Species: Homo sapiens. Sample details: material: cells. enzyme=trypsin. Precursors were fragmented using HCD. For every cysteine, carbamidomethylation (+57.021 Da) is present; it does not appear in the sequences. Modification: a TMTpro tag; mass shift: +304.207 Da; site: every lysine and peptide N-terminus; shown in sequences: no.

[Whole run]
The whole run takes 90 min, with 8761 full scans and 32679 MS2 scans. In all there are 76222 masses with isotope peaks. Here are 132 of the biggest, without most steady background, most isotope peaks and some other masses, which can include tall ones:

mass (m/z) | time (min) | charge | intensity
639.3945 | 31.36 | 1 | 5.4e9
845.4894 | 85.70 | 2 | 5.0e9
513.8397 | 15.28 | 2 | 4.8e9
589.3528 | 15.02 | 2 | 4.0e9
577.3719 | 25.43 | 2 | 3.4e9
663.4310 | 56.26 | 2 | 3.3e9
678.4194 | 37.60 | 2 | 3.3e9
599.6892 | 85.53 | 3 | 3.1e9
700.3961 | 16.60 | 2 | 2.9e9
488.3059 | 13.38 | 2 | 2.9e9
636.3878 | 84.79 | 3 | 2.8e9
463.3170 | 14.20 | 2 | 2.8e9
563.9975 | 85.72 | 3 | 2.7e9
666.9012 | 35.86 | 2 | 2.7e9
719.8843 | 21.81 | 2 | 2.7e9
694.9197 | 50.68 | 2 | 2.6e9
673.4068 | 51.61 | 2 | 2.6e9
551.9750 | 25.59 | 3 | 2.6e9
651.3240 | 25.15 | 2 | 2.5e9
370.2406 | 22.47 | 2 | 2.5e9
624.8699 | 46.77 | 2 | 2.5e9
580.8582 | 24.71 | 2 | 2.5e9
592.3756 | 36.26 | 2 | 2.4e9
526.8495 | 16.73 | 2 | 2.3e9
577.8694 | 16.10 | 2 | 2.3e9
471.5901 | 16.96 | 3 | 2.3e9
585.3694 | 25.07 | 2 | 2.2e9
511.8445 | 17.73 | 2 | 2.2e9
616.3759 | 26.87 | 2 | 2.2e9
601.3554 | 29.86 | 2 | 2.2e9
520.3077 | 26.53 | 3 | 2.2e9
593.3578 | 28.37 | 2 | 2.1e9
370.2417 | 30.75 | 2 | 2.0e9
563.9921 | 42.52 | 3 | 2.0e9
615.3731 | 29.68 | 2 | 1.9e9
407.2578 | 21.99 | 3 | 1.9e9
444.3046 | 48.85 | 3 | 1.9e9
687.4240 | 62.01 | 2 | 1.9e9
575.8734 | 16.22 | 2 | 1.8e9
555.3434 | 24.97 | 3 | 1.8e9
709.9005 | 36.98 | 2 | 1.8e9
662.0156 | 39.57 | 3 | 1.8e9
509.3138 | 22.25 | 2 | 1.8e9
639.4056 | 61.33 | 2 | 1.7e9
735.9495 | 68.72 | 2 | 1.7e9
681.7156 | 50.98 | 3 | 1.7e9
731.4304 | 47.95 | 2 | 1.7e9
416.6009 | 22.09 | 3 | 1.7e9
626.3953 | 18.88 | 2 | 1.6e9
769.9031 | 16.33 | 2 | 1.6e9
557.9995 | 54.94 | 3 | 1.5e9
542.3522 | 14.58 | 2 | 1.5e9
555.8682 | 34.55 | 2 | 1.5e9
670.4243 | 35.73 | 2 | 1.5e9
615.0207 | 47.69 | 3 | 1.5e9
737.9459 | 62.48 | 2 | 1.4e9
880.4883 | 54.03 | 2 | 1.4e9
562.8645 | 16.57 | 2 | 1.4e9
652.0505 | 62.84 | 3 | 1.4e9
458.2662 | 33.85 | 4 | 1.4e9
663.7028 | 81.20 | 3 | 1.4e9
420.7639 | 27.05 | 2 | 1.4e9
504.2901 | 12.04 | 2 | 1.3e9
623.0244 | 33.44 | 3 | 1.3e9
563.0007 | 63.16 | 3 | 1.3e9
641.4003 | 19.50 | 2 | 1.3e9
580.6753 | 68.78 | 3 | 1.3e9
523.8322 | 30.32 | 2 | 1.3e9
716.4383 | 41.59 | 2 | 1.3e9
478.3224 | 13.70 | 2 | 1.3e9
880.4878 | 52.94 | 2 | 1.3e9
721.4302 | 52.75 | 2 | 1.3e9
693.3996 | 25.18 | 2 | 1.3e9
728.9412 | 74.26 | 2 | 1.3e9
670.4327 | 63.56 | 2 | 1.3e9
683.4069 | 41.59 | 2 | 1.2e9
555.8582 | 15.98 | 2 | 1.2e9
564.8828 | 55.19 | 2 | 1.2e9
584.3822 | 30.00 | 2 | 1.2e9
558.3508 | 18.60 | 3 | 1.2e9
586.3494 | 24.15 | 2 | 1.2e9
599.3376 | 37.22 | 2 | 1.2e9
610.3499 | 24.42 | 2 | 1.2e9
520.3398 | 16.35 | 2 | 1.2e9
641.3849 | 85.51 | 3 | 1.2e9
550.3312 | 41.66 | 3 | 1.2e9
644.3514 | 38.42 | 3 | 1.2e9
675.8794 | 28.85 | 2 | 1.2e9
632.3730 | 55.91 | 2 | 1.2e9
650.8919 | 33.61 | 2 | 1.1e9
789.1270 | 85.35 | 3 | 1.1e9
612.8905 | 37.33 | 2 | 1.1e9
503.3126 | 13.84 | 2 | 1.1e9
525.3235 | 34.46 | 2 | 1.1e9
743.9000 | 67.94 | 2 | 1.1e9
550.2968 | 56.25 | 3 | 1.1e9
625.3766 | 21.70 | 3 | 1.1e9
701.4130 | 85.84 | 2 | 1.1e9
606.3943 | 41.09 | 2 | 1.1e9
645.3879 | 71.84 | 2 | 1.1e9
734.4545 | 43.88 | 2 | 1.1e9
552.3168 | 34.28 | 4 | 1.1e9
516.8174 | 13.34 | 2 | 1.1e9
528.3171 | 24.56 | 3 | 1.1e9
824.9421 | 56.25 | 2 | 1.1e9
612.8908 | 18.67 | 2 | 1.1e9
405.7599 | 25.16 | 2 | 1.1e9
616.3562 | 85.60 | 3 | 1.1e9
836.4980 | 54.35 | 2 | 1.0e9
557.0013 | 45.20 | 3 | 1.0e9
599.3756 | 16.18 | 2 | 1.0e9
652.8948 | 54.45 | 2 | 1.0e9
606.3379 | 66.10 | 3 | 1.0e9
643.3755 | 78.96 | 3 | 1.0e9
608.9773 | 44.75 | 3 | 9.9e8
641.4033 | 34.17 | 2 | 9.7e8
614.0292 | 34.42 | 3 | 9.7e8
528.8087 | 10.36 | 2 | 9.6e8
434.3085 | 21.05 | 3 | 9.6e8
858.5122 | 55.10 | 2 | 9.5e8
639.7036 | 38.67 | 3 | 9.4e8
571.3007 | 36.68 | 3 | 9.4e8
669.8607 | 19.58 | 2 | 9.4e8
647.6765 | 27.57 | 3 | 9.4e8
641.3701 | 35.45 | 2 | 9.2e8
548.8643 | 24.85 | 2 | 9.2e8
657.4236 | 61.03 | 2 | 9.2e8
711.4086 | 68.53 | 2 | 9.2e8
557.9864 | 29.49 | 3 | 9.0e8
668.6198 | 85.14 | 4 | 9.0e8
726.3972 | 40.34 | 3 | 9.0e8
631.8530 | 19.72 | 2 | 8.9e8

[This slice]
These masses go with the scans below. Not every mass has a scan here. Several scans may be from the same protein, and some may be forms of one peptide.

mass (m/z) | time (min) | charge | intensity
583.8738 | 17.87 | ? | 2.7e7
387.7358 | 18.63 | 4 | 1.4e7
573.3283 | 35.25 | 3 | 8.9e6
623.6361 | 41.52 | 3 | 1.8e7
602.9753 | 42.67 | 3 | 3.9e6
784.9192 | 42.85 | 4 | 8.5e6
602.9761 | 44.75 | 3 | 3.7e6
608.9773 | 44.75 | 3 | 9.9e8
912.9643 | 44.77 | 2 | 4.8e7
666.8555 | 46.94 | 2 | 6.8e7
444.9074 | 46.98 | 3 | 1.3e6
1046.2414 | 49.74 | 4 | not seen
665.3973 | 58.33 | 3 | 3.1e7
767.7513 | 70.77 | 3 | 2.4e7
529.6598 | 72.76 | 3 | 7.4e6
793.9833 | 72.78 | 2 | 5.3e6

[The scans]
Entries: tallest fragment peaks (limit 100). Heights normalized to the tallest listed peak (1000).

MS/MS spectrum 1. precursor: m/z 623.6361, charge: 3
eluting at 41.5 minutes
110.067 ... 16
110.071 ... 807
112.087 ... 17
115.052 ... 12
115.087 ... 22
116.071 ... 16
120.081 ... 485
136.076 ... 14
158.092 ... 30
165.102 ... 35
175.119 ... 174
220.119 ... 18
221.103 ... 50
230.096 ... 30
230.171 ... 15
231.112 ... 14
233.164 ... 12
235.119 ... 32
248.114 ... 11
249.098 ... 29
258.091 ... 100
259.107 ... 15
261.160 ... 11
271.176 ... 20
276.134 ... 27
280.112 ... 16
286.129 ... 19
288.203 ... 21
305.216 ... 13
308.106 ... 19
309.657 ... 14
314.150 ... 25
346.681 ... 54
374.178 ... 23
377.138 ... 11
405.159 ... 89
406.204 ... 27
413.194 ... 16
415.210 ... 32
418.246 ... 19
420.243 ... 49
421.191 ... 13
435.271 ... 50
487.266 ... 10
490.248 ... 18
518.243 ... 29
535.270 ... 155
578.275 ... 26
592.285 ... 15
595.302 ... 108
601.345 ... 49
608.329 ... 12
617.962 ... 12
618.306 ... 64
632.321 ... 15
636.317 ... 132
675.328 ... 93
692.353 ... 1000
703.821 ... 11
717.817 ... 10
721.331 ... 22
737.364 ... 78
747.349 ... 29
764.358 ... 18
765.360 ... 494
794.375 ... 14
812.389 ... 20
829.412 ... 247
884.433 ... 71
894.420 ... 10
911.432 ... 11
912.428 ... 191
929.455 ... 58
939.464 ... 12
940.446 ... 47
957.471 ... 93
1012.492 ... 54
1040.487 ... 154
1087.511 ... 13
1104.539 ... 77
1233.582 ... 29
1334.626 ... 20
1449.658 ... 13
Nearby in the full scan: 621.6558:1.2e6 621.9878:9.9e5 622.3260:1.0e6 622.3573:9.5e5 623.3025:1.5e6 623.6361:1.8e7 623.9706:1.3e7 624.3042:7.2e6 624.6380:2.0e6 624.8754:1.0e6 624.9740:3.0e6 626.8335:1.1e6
Best hit: DDTEFQHPCFLR (99%)
Annotation:
175.119	y1
288.203	y2
435.271	y3
595.302	y4
692.353	y5
346.681	y5 2+
829.412	y6
415.210	y6 2+
957.471	y7
1104.539	y8
1233.582	y9
1334.626	y10
1449.658	y11
420.243	b1
535.270	b2
636.317	b3
765.360	b4
912.428	b5
1040.487	b6
717.817	b9 2+
158.092	y1-NH3
271.176	y2-NH3
418.246	y3-NH3
578.275	y4-NH3
675.328	y5-NH3
812.389	y6-NH3
940.446	y7-NH3
1087.511	y8-NH3
618.306	b3-H2O
747.349	b4-H2O
894.420	b5-H2O
737.364	a4
884.433	a5
1012.492	a6
617.962	prec-NH3 3+
230.096	internal PC-CO
233.164	internal FL-CO
235.119	internal HP
258.091	internal PC
261.160	internal FL
276.134	internal FQ
280.112	internal CF-CO
308.106	internal CF
405.159	internal PCF
413.194	internal FQH
421.191	internal CFL
518.243	internal PCFL
110.071	imm H
112.087	imm R-NH3
120.081	imm F
305.216	tag ion

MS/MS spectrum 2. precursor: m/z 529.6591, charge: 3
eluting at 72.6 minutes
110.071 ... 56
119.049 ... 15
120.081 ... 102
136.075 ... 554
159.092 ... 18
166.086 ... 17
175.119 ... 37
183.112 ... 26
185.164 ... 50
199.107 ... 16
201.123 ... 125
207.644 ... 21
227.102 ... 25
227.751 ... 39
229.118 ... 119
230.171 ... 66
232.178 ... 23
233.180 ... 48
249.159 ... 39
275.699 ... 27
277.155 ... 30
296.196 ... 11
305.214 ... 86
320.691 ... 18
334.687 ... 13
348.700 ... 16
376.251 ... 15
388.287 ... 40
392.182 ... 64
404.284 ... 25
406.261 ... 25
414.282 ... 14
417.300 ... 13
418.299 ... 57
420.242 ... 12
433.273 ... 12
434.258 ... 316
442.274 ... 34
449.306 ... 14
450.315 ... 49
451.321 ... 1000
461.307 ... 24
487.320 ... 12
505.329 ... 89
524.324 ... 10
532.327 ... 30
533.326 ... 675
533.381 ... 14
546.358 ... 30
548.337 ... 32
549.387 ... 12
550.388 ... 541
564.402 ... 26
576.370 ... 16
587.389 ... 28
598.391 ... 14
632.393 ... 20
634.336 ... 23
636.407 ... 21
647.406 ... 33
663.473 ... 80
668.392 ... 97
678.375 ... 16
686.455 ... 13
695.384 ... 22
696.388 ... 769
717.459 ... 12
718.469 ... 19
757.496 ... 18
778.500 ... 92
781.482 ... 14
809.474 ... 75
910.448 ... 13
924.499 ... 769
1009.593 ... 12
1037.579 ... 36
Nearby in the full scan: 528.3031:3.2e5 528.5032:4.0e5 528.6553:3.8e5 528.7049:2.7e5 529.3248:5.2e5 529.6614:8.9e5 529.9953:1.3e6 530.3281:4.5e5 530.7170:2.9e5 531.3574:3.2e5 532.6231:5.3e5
Best hit: EVYLDLVK (99%)
Annotation:
451.321	y1
550.388	y2
275.699	y2 2+
663.473	y3
778.500	y4
434.258	b1
533.326	b2
696.388	b3
809.474	b4
924.499	b5
1037.579	b6
678.375	b3-H2O
406.261	a1
505.329	a2
668.392	a3
781.482	a4
1009.593	a6
201.123	internal LD-CO
229.118	internal LD
249.159	internal YL-CO
277.155	internal YL
392.182	internal YLD
136.075	imm Y
305.214	tag ion

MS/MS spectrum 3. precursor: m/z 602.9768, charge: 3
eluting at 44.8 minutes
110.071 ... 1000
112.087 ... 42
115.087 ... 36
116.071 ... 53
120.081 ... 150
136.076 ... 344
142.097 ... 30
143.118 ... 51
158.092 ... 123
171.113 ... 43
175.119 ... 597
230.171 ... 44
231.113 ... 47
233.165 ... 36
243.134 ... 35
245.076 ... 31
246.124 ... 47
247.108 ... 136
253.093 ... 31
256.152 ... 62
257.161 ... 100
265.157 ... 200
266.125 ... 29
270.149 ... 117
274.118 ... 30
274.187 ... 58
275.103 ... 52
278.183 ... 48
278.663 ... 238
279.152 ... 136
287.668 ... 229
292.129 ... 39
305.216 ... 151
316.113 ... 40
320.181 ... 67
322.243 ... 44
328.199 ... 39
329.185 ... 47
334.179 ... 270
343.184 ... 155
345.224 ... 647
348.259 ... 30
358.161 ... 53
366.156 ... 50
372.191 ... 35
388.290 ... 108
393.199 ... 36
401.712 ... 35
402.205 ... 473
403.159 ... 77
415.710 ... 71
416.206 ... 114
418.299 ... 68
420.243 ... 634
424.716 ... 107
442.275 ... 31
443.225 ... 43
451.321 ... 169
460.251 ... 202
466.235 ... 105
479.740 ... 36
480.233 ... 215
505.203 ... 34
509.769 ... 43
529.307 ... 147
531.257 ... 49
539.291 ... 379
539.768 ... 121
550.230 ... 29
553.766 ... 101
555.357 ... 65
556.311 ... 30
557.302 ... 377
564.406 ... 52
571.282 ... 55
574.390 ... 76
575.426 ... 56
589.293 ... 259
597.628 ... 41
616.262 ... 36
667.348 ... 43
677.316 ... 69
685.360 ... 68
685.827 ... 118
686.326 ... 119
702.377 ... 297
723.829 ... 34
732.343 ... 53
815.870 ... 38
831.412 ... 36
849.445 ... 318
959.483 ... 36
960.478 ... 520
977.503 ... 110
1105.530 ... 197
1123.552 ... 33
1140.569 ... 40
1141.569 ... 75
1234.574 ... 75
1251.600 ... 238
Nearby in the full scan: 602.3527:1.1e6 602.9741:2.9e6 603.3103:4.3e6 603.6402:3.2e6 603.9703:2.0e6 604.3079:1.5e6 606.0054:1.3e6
Best hit: unidentified

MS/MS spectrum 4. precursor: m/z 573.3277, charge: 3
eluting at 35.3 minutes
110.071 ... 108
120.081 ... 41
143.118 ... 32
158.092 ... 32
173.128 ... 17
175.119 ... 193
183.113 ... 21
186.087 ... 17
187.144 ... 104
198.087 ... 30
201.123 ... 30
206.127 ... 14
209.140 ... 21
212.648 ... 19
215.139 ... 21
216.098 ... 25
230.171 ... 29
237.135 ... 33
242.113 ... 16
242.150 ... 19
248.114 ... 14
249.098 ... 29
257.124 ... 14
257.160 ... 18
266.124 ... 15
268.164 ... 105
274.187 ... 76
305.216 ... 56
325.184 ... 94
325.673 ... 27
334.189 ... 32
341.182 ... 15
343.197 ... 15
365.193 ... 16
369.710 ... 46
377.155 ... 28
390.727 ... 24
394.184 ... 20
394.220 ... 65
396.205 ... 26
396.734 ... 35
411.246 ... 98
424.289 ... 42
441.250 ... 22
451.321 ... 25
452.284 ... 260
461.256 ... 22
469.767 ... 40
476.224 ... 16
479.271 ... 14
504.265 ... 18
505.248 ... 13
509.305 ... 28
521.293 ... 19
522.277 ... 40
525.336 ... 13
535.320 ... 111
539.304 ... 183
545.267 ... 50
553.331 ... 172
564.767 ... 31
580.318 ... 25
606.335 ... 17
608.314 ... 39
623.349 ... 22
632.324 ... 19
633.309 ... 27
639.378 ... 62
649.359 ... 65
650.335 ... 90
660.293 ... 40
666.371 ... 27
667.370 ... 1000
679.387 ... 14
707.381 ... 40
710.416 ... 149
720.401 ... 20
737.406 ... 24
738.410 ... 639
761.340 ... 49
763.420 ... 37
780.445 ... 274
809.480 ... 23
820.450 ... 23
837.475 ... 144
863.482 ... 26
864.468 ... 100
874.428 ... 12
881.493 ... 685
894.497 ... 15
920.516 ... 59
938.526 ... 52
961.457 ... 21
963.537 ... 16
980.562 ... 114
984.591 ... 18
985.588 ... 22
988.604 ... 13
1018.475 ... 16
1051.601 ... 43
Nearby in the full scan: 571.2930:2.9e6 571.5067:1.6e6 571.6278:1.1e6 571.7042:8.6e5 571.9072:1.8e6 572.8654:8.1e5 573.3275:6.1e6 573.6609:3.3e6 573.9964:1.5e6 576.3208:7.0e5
Best hit: FTNAVTLQQHVR (99%)
Annotation:
175.119	y1
274.187	y2
411.246	y3
206.127	y3 2+
539.304	y4
780.445	y6
390.727	y6 2+
881.493	y7
441.250	y7 2+
980.562	y8
452.284	b1
553.331	b2
667.370	b3
738.410	b4
837.475	b5
938.526	b6
1051.601	b7
158.092	y1-NH3
257.160	y2-NH3
394.220	y3-NH3
521.293	y4-H2O
522.277	y4-NH3
325.673	y5-NH3 2+
763.420	y6-NH3
863.482	y7-H2O
864.468	y7-NH3
963.537	y8-NH3
535.320	b2-H2O
649.359	b3-H2O
720.401	b4-H2O
820.450	b5-NH3
920.516	b6-H2O
424.289	a1
525.336	a2
639.378	a3
710.416	a4
809.480	a5
173.128	internal VT-CO
183.113	internal VT-H2O
186.087	internal NA
187.144	internal TL-CO
198.087	internal TN-H2O
201.123	internal VT
209.140	internal HV-CO
215.139	internal TL
216.098	internal TN
237.135	internal HV
242.150	internal LQ
257.124	internal QQ
266.124	internal QH
325.184	internal TLQ-H2O
343.197	internal TLQ
365.193	internal QHV
394.184	internal QQH
110.071	imm H
120.081	imm F
305.216	tag ion

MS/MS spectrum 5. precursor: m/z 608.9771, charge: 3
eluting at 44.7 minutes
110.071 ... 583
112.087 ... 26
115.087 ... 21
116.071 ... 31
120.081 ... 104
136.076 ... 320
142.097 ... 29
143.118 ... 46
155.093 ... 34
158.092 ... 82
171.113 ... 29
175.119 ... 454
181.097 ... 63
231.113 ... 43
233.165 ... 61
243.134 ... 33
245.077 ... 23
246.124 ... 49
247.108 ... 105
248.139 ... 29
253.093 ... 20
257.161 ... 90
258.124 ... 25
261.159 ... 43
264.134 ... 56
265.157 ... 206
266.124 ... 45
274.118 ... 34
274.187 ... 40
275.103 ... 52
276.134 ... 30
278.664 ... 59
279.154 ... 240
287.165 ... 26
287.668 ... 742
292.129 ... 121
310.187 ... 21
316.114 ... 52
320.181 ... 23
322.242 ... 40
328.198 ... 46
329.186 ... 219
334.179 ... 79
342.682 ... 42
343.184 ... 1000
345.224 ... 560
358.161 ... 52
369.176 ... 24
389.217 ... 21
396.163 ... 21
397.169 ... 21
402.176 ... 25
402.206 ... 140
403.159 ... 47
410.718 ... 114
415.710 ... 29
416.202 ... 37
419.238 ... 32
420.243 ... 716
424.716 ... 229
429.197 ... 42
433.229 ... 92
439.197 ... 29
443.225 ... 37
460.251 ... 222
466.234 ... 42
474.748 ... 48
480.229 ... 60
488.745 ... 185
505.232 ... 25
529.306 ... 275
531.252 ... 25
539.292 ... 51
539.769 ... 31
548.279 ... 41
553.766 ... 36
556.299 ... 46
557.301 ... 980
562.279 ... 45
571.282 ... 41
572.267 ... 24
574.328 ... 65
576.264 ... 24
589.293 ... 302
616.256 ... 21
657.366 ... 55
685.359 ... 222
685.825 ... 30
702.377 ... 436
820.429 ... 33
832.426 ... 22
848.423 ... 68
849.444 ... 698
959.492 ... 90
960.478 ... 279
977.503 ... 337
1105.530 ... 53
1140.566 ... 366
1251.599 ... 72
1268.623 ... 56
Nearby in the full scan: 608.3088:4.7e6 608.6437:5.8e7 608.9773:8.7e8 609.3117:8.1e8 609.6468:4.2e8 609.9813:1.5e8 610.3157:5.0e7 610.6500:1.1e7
Best hit: DHQYQFLEDAVR (99%)
Annotation:
175.119	y1
274.187	y2
345.224	y3
460.251	y4
589.293	y5
702.377	y6
849.444	y7
977.503	y8
1140.566	y9
1268.623	y10
420.243	b1
557.301	b2
279.154	b2 2+
685.359	b3
343.184	b3 2+
848.423	b4
424.716	b4 2+
488.745	b5 2+
562.279	b6 2+
158.092	y1-NH3
257.161	y2-NH3
328.198	y3-NH3
443.225	y4-NH3
571.282	y5-H2O
572.267	y5-NH3
342.682	y6-H2O 2+
832.426	y7-NH3
959.492	y8-H2O
960.478	y8-NH3
1251.599	y10-NH3
539.292	b2-H2O
334.179	b3-H2O 2+
415.710	b4-H2O 2+
416.202	b4-NH3 2+
480.229	b5-NH3 2+
1105.530	b6-H2O
553.766	b6-NH3 2+
529.306	a2
657.366	a3
820.429	a4
143.118	internal AV-CO
171.113	internal AV
233.165	internal FL-CO
243.134	internal LE
245.077	internal ED
248.139	internal QF-CO
261.159	internal FL
264.134	internal QY-CO
266.124	internal HQ
276.134	internal QF
292.129	internal QY
316.114	internal EDA
358.161	internal LED
389.217	internal QFL
429.197	internal LEDA
439.197	internal YQF
505.232	internal FLED
110.071	imm H
112.087	imm R-NH3
120.081	imm F
136.076	imm Y

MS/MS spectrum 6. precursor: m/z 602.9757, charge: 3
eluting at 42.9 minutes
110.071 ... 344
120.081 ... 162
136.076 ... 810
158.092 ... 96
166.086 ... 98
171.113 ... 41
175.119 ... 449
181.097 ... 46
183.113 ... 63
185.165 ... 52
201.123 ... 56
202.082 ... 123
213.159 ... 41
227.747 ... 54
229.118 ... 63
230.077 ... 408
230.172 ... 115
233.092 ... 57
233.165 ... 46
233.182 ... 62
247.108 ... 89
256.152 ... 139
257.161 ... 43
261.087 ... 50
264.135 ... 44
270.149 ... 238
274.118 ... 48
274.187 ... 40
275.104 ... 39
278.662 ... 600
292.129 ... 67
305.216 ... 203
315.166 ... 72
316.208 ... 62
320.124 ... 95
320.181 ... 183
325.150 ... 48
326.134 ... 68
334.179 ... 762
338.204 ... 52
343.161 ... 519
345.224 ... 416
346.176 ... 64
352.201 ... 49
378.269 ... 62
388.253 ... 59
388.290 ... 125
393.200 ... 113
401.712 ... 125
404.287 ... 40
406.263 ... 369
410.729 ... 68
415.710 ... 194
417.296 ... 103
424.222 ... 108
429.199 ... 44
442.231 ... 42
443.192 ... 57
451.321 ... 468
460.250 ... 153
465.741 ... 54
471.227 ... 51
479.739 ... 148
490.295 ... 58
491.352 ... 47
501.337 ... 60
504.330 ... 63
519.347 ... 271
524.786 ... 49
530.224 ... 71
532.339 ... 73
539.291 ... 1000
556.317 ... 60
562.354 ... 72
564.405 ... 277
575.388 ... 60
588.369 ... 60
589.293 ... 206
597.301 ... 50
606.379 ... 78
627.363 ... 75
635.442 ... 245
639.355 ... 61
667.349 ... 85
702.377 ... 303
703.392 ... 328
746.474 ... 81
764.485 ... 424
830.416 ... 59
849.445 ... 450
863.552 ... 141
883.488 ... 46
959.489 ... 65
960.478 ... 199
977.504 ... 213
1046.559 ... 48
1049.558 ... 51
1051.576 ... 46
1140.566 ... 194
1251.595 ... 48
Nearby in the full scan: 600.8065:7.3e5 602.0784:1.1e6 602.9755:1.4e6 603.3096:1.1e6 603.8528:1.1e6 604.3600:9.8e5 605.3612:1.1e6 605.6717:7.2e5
Relative to scan 5, the neutral mass is about 18.00 Da lighter. The peaks in common include scan 5's y2, y3, y4, y5, y6, y7, y8 and y9. Moved by the same mass, divided by the ion's charge: scan 5's b2 to 539.291, b2 2+ to 270.149, b3 to 667.349, b3 2+ to 334.179, b4 to 830.416.
Best hit: D(-18.01)HQYQFLEDAVR (90%)
Annotation:
175.119	y1
274.187	y2
345.224	y3
460.250	y4
589.293	y5
702.377	y6
849.445	y7
977.504	y8
1140.566	y9
539.291	b2
270.149	b2 2+
667.349	b3
334.179	b3 2+
830.416	b4
415.710	b4 2+
479.739	b5 2+
158.092	y1-NH3
257.161	y2-NH3
959.489	y8-H2O
960.478	y8-NH3
1251.595	y10-NH3
471.227	b5-NH3 2+
639.355	a3
597.301	prec-NH3 3+
171.113	internal AV
264.135	internal QY-CO
292.129	internal QY
429.199	internal LEDA
110.071	imm H
120.081	imm F
136.076	imm Y
305.216	tag ion

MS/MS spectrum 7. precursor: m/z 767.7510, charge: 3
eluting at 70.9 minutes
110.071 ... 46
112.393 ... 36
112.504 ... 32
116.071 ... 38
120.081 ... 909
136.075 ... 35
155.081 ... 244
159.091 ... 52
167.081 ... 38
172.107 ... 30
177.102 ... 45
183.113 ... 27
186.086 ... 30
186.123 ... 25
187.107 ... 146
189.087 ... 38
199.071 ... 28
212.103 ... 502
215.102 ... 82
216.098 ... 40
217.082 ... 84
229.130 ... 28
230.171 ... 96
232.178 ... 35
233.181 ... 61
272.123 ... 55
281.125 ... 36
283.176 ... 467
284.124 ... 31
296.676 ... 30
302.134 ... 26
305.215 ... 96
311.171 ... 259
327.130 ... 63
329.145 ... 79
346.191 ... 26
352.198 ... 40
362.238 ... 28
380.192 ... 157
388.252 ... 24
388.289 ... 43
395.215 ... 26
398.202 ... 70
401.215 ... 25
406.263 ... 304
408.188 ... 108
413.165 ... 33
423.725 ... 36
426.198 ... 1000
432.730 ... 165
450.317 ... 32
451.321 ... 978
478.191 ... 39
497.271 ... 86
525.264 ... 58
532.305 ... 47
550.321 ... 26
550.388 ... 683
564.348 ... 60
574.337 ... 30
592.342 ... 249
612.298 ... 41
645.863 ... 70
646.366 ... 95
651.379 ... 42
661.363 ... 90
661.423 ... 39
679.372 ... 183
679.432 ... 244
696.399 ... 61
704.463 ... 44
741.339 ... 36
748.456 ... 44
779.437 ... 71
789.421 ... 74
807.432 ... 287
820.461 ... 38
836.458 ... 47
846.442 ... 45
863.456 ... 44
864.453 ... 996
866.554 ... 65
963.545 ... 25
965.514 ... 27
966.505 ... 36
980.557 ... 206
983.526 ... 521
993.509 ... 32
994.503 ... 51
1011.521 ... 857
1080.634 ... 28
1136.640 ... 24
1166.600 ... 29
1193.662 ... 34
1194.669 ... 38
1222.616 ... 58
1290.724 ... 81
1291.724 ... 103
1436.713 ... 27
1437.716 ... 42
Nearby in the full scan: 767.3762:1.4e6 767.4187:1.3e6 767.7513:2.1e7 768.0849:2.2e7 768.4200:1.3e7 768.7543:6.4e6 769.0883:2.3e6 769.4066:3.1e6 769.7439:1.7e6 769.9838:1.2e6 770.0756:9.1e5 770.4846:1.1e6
Best hit: TWSQGFPGGVDVSEVK (99%)
Annotation:
451.321	y1
550.388	y2
679.432	y3
980.557	y6
1136.640	y8
1193.662	y9
1290.724	y10
645.863	y10 2+
406.263	b1
592.342	b2
679.372	b3
807.432	b4
864.453	b5
1011.521	b6
1222.616	b9
1436.713	b11
661.423	y3-H2O
748.456	y4-H2O
661.363	b3-H2O
789.421	b4-H2O
846.442	b5-H2O
993.509	b6-H2O
994.503	b6-NH3
564.348	a2
651.379	a3
779.437	a4
836.458	a5
983.526	a6
155.081	internal PG
186.086	internal QG
187.107	internal VS
189.087	internal SE-CO
199.071	internal SE-H2O
212.103	internal PGG
215.102	internal VD
216.098	internal SQ
217.082	internal SE
272.123	internal GVD
284.124	internal DVS-H2O
302.134	internal DVS
311.171	internal PGGV
329.145	internal GGVD
426.198	internal PGGVD
525.264	internal PGGVDV
120.081	imm F
159.091	imm W
305.215	tag ion
646.366	y10 2+ 13C
1194.669	y9 13C
1291.724	y10 13C
1437.716	b11 13C

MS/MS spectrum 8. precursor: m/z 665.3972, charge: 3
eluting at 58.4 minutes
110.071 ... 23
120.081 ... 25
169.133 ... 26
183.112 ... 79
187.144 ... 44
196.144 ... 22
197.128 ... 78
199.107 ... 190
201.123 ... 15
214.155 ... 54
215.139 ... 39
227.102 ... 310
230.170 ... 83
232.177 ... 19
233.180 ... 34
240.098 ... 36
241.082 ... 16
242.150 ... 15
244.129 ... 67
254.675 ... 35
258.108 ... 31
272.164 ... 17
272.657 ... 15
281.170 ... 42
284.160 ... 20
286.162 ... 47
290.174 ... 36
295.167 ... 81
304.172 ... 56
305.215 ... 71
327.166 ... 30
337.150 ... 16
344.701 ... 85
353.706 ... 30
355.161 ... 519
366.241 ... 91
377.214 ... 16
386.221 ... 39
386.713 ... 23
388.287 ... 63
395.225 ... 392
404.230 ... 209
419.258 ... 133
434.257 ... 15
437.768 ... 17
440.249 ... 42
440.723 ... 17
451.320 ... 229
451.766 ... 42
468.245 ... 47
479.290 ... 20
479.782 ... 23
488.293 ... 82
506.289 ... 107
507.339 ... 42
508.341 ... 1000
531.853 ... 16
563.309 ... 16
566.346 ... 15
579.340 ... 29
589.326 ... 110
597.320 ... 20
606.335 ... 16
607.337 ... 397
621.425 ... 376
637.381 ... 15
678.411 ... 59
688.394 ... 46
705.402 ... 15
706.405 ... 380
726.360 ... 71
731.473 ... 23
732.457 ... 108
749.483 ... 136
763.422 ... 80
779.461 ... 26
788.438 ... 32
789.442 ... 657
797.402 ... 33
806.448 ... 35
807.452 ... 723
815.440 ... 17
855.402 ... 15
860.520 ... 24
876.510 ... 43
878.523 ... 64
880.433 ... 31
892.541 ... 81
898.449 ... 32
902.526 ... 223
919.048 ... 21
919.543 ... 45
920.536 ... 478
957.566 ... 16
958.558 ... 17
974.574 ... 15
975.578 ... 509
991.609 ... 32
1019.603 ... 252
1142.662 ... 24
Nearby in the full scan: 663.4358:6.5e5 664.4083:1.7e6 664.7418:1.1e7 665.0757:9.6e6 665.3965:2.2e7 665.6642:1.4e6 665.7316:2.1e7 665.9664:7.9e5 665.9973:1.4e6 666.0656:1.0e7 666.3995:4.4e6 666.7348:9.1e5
Best hit: NSTVTLVPEQIGK (99%)
Annotation:
451.320	y1
508.341	y2
254.675	y2 2+
621.425	y3
749.483	y4
878.523	y5
975.578	y6
488.293	y6 2+
419.258	b1
506.289	b2
607.337	b3
706.405	b4
807.452	b5
920.536	b6
1019.603	b7
731.473	y4-H2O
732.457	y4-NH3
860.520	y5-H2O
957.566	y6-H2O
958.558	y6-NH3
479.290	y6-H2O 2+
479.782	y6-NH3 2+
779.461	y12-H2O 2+
589.326	b3-H2O
688.394	b4-H2O
789.442	b5-H2O
902.526	b6-H2O
579.340	a3
678.411	a4
892.541	a6
991.609	a7
169.133	internal VP-CO
183.112	internal TV-H2O
187.144	internal TL-CO
197.128	internal VP
199.107	internal PE-CO
201.123	internal TV
214.155	internal QI-CO
215.139	internal TL
227.102	internal PE
240.098	internal EQ-H2O
242.150	internal QI
258.108	internal EQ
337.150	internal PEQ-H2O
355.161	internal PEQ
468.245	internal PEQI
305.215	tag ion

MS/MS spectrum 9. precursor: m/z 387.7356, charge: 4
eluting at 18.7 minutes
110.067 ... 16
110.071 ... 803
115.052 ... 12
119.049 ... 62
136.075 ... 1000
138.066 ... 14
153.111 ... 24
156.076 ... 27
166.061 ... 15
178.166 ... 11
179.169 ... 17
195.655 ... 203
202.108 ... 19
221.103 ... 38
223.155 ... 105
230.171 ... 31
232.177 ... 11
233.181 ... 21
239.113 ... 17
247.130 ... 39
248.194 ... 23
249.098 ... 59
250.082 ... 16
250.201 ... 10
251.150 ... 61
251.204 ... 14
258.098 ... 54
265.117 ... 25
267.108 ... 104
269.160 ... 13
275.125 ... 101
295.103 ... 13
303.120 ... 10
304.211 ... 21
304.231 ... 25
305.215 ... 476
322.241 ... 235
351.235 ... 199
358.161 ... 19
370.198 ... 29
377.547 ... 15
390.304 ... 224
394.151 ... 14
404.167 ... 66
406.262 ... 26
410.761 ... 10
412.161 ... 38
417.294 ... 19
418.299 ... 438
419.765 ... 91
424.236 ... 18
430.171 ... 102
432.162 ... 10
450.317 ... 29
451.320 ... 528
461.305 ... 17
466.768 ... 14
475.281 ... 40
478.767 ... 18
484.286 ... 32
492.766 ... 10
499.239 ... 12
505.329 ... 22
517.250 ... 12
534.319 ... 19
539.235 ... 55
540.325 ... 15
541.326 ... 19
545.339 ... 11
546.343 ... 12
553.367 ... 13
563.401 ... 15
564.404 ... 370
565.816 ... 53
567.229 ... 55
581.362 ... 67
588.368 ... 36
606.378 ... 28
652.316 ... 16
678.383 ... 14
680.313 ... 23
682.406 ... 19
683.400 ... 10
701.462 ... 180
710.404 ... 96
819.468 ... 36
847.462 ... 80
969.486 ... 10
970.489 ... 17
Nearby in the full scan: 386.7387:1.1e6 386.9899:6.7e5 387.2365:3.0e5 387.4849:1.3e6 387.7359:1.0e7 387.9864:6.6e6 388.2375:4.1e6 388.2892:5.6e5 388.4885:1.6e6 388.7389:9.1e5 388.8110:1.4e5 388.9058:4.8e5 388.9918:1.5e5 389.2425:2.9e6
Best hit: IYEHHIK (99%)
Annotation:
451.320	y1
564.404	y2
701.462	y3
351.235	y3 2+
419.765	y4 2+
484.286	y5 2+
565.816	y6 2+
377.547	y6 3+
418.299	b1
581.362	b2
710.404	b3
847.462	b4
424.236	b4 2+
492.766	b5 2+
475.281	y5-H2O 2+
390.304	a1
553.367	a2
682.406	a3
819.468	a4
223.155	internal HI-CO
239.113	internal EH-CO
247.130	internal HH-CO
249.098	internal EH-H2O
251.150	internal HI
267.108	internal EH
275.125	internal HH
404.167	internal EHH
412.161	internal YEH-H2O
430.171	internal YEH
517.250	internal EHHI
567.229	internal YEHH
110.071	imm H
136.075	imm Y
305.215	tag ion

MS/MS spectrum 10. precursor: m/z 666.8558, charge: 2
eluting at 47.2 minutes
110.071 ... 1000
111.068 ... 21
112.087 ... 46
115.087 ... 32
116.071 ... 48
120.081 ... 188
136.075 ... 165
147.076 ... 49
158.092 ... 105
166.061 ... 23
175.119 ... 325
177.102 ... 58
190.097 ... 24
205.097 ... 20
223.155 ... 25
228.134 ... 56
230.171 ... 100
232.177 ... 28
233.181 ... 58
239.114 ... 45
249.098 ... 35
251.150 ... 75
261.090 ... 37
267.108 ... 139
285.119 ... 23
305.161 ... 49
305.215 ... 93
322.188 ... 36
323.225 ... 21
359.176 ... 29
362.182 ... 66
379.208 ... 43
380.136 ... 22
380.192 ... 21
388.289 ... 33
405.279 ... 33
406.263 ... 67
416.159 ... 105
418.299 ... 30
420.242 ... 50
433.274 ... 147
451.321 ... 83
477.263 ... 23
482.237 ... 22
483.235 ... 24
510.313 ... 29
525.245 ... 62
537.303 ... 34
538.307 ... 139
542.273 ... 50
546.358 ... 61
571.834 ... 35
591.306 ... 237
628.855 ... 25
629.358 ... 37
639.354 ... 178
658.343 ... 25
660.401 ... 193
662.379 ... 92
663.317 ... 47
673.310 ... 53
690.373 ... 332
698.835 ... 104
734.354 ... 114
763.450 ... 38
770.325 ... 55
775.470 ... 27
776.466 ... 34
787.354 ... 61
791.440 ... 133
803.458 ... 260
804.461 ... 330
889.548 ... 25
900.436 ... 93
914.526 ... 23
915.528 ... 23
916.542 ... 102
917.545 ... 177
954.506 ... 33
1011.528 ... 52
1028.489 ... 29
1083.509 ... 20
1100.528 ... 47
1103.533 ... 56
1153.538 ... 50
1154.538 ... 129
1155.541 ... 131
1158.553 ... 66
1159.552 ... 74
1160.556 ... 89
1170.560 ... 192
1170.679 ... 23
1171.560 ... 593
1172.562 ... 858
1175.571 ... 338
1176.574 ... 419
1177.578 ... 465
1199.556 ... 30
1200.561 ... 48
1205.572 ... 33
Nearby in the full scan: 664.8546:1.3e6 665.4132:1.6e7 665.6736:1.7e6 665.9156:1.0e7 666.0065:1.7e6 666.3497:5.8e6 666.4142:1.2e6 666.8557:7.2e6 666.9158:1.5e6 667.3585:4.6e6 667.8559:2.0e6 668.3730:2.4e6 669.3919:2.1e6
Best hit: QLNMYGFR (99%)
Annotation:
175.119	y1
322.188	y2
379.208	y3
542.273	y4
673.310	y5
787.354	y6
900.436	y7
433.274	b1
546.358	b2
660.401	b3
791.440	b4
954.506	b5
1011.528	b6
158.092	y1-NH3
305.161	y2-NH3
362.182	y3-NH3
525.245	y4-NH3
770.325	y6-NH3
405.279	a1
763.450	a4
658.343	prec-NH3 2+
112.087	imm R-NH3
120.081	imm F
136.075	imm Y
305.215	tag ion

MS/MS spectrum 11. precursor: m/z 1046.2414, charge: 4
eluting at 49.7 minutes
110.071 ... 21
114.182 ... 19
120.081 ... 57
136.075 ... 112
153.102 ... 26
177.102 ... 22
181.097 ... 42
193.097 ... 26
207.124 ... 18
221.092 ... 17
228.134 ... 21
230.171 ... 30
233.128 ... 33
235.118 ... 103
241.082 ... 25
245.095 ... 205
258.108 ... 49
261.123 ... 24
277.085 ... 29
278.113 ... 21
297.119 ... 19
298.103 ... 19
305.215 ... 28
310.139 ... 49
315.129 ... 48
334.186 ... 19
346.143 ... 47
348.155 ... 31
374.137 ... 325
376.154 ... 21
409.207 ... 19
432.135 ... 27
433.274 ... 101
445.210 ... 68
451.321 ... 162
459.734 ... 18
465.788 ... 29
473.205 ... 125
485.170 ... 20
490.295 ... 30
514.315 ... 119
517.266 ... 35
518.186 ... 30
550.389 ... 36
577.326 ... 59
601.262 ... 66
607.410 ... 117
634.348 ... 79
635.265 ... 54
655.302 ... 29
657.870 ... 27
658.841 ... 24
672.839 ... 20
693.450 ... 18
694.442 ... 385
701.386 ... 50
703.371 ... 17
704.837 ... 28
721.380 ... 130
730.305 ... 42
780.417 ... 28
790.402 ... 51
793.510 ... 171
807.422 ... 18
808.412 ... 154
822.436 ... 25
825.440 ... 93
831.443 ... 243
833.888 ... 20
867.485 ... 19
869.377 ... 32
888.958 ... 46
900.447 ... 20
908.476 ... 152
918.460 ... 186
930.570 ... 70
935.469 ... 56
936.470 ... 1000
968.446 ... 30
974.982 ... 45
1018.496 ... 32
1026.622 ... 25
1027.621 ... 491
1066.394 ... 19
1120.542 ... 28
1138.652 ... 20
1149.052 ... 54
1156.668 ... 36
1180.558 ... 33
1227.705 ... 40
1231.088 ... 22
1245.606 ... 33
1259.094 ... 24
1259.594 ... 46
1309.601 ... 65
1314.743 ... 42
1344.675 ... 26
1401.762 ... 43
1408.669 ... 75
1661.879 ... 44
Best hit: QGSGSSQPM(+15.99)EVQEGYGFGSGDDPYSSAEPHVSGVK (99%)
Annotation:
451.321	y1
550.389	y2
607.410	y3
694.442	y4
793.510	y5
930.570	y6
465.788	y6 2+
1027.621	y7
514.315	y7 2+
1156.668	y8
1227.705	y9
1314.743	y10
657.870	y10 2+
1401.762	y11
701.386	y11 2+
1661.879	y13
831.443	y13 2+
888.958	y14 2+
974.982	y16 2+
1018.496	y17 2+
1120.542	y19 2+
1149.052	y20 2+
1259.094	y22 2+
433.274	b1
490.295	b2
577.326	b3
634.348	b4
721.380	b5
808.412	b6
936.470	b7
1180.558	b9
1309.601	b10
1408.669	b11
1138.652	y8-H2O
822.436	y13-H2O 2+
703.371	b5-H2O
790.402	b6-H2O
918.460	b7-H2O
1245.606	b10-CH4SO
1344.675	b11-CH4SO
780.417	a6
908.476	a7
193.097	internal GY-CO
207.124	internal PH-CO
221.092	internal GY
228.134	internal VQ
233.128	internal PY-CO
235.118	internal PH
245.095	internal PM(+15.99)
258.108	internal QE
261.123	internal PY
277.085	internal M(+15.99)E
278.113	internal GYG
297.119	internal QEG-H2O
315.129	internal QEG
334.186	internal PHV
348.155	internal PYS
374.137	internal PM(+15.99)E
376.154	internal M(+15.99)EV
473.205	internal PM(+15.99)EV
601.262	internal PM(+15.99)EVQ
635.265	internal PYSSAE
730.305	internal PM(+15.99)EVQE
110.071	imm H
120.081	imm F
136.075	imm Y
305.215	tag ion
1259.594	y22 2+ 13C

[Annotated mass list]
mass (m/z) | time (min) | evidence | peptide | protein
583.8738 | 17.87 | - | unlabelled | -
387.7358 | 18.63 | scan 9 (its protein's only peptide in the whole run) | IYEHHIK | SAMD1 (rests on one peptide)
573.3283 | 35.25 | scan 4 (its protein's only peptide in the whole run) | FTNAVTLQQHVR | SALL2 (rests on one peptide)
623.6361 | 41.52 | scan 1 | DDTEFQHPCFLR | HSF1
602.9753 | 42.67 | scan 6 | D(-18.01)HQYQFLEDAVR | TRIM28
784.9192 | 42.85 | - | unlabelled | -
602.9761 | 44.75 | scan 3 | unlabelled | -
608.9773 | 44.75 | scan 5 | DHQYQFLEDAVR | TRIM28
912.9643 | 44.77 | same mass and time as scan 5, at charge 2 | DHQYQFLEDAVR | TRIM28
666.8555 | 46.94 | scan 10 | QLNMYGFR | HSF1 (or a close relative)
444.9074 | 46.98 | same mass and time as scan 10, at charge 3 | QLNMYGFR | HSF1 (or a close relative)
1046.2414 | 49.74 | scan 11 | QGSGSSQPM(+15.99)EVQEGYGFGSGDDPYSSAEPHVSGVK | TRIM28
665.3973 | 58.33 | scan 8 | NSTVTLVPEQIGK | TOM1L1
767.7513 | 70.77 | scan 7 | TWSQGFPGGVDVSEVK | TOM1L1
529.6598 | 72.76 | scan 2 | EVYLDLVK | TOM1L1
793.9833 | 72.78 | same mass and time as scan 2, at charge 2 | EVYLDLVK | TOM1L1

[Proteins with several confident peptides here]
- Scans 1 and 10: 2 peptides of Heat shock factor protein 1 (HSF1, Q00613). These scans cover residues 72-79 and 95-106 of its 529 residues. 1 of the peptides could also come from a close relative.
- Scans 2, 7 and 8: 3 peptides of TOM1-like protein 1 (TOM1L1, O75674). These scans cover residues 125-148 and 192-204 of its 476 residues.
- Scans 5, 6 and 11: 2 peptides of Transcription intermediary factor 1-beta (TRIM28, Q13263). These scans cover residues 239-250 and 435-469 of its 835 residues.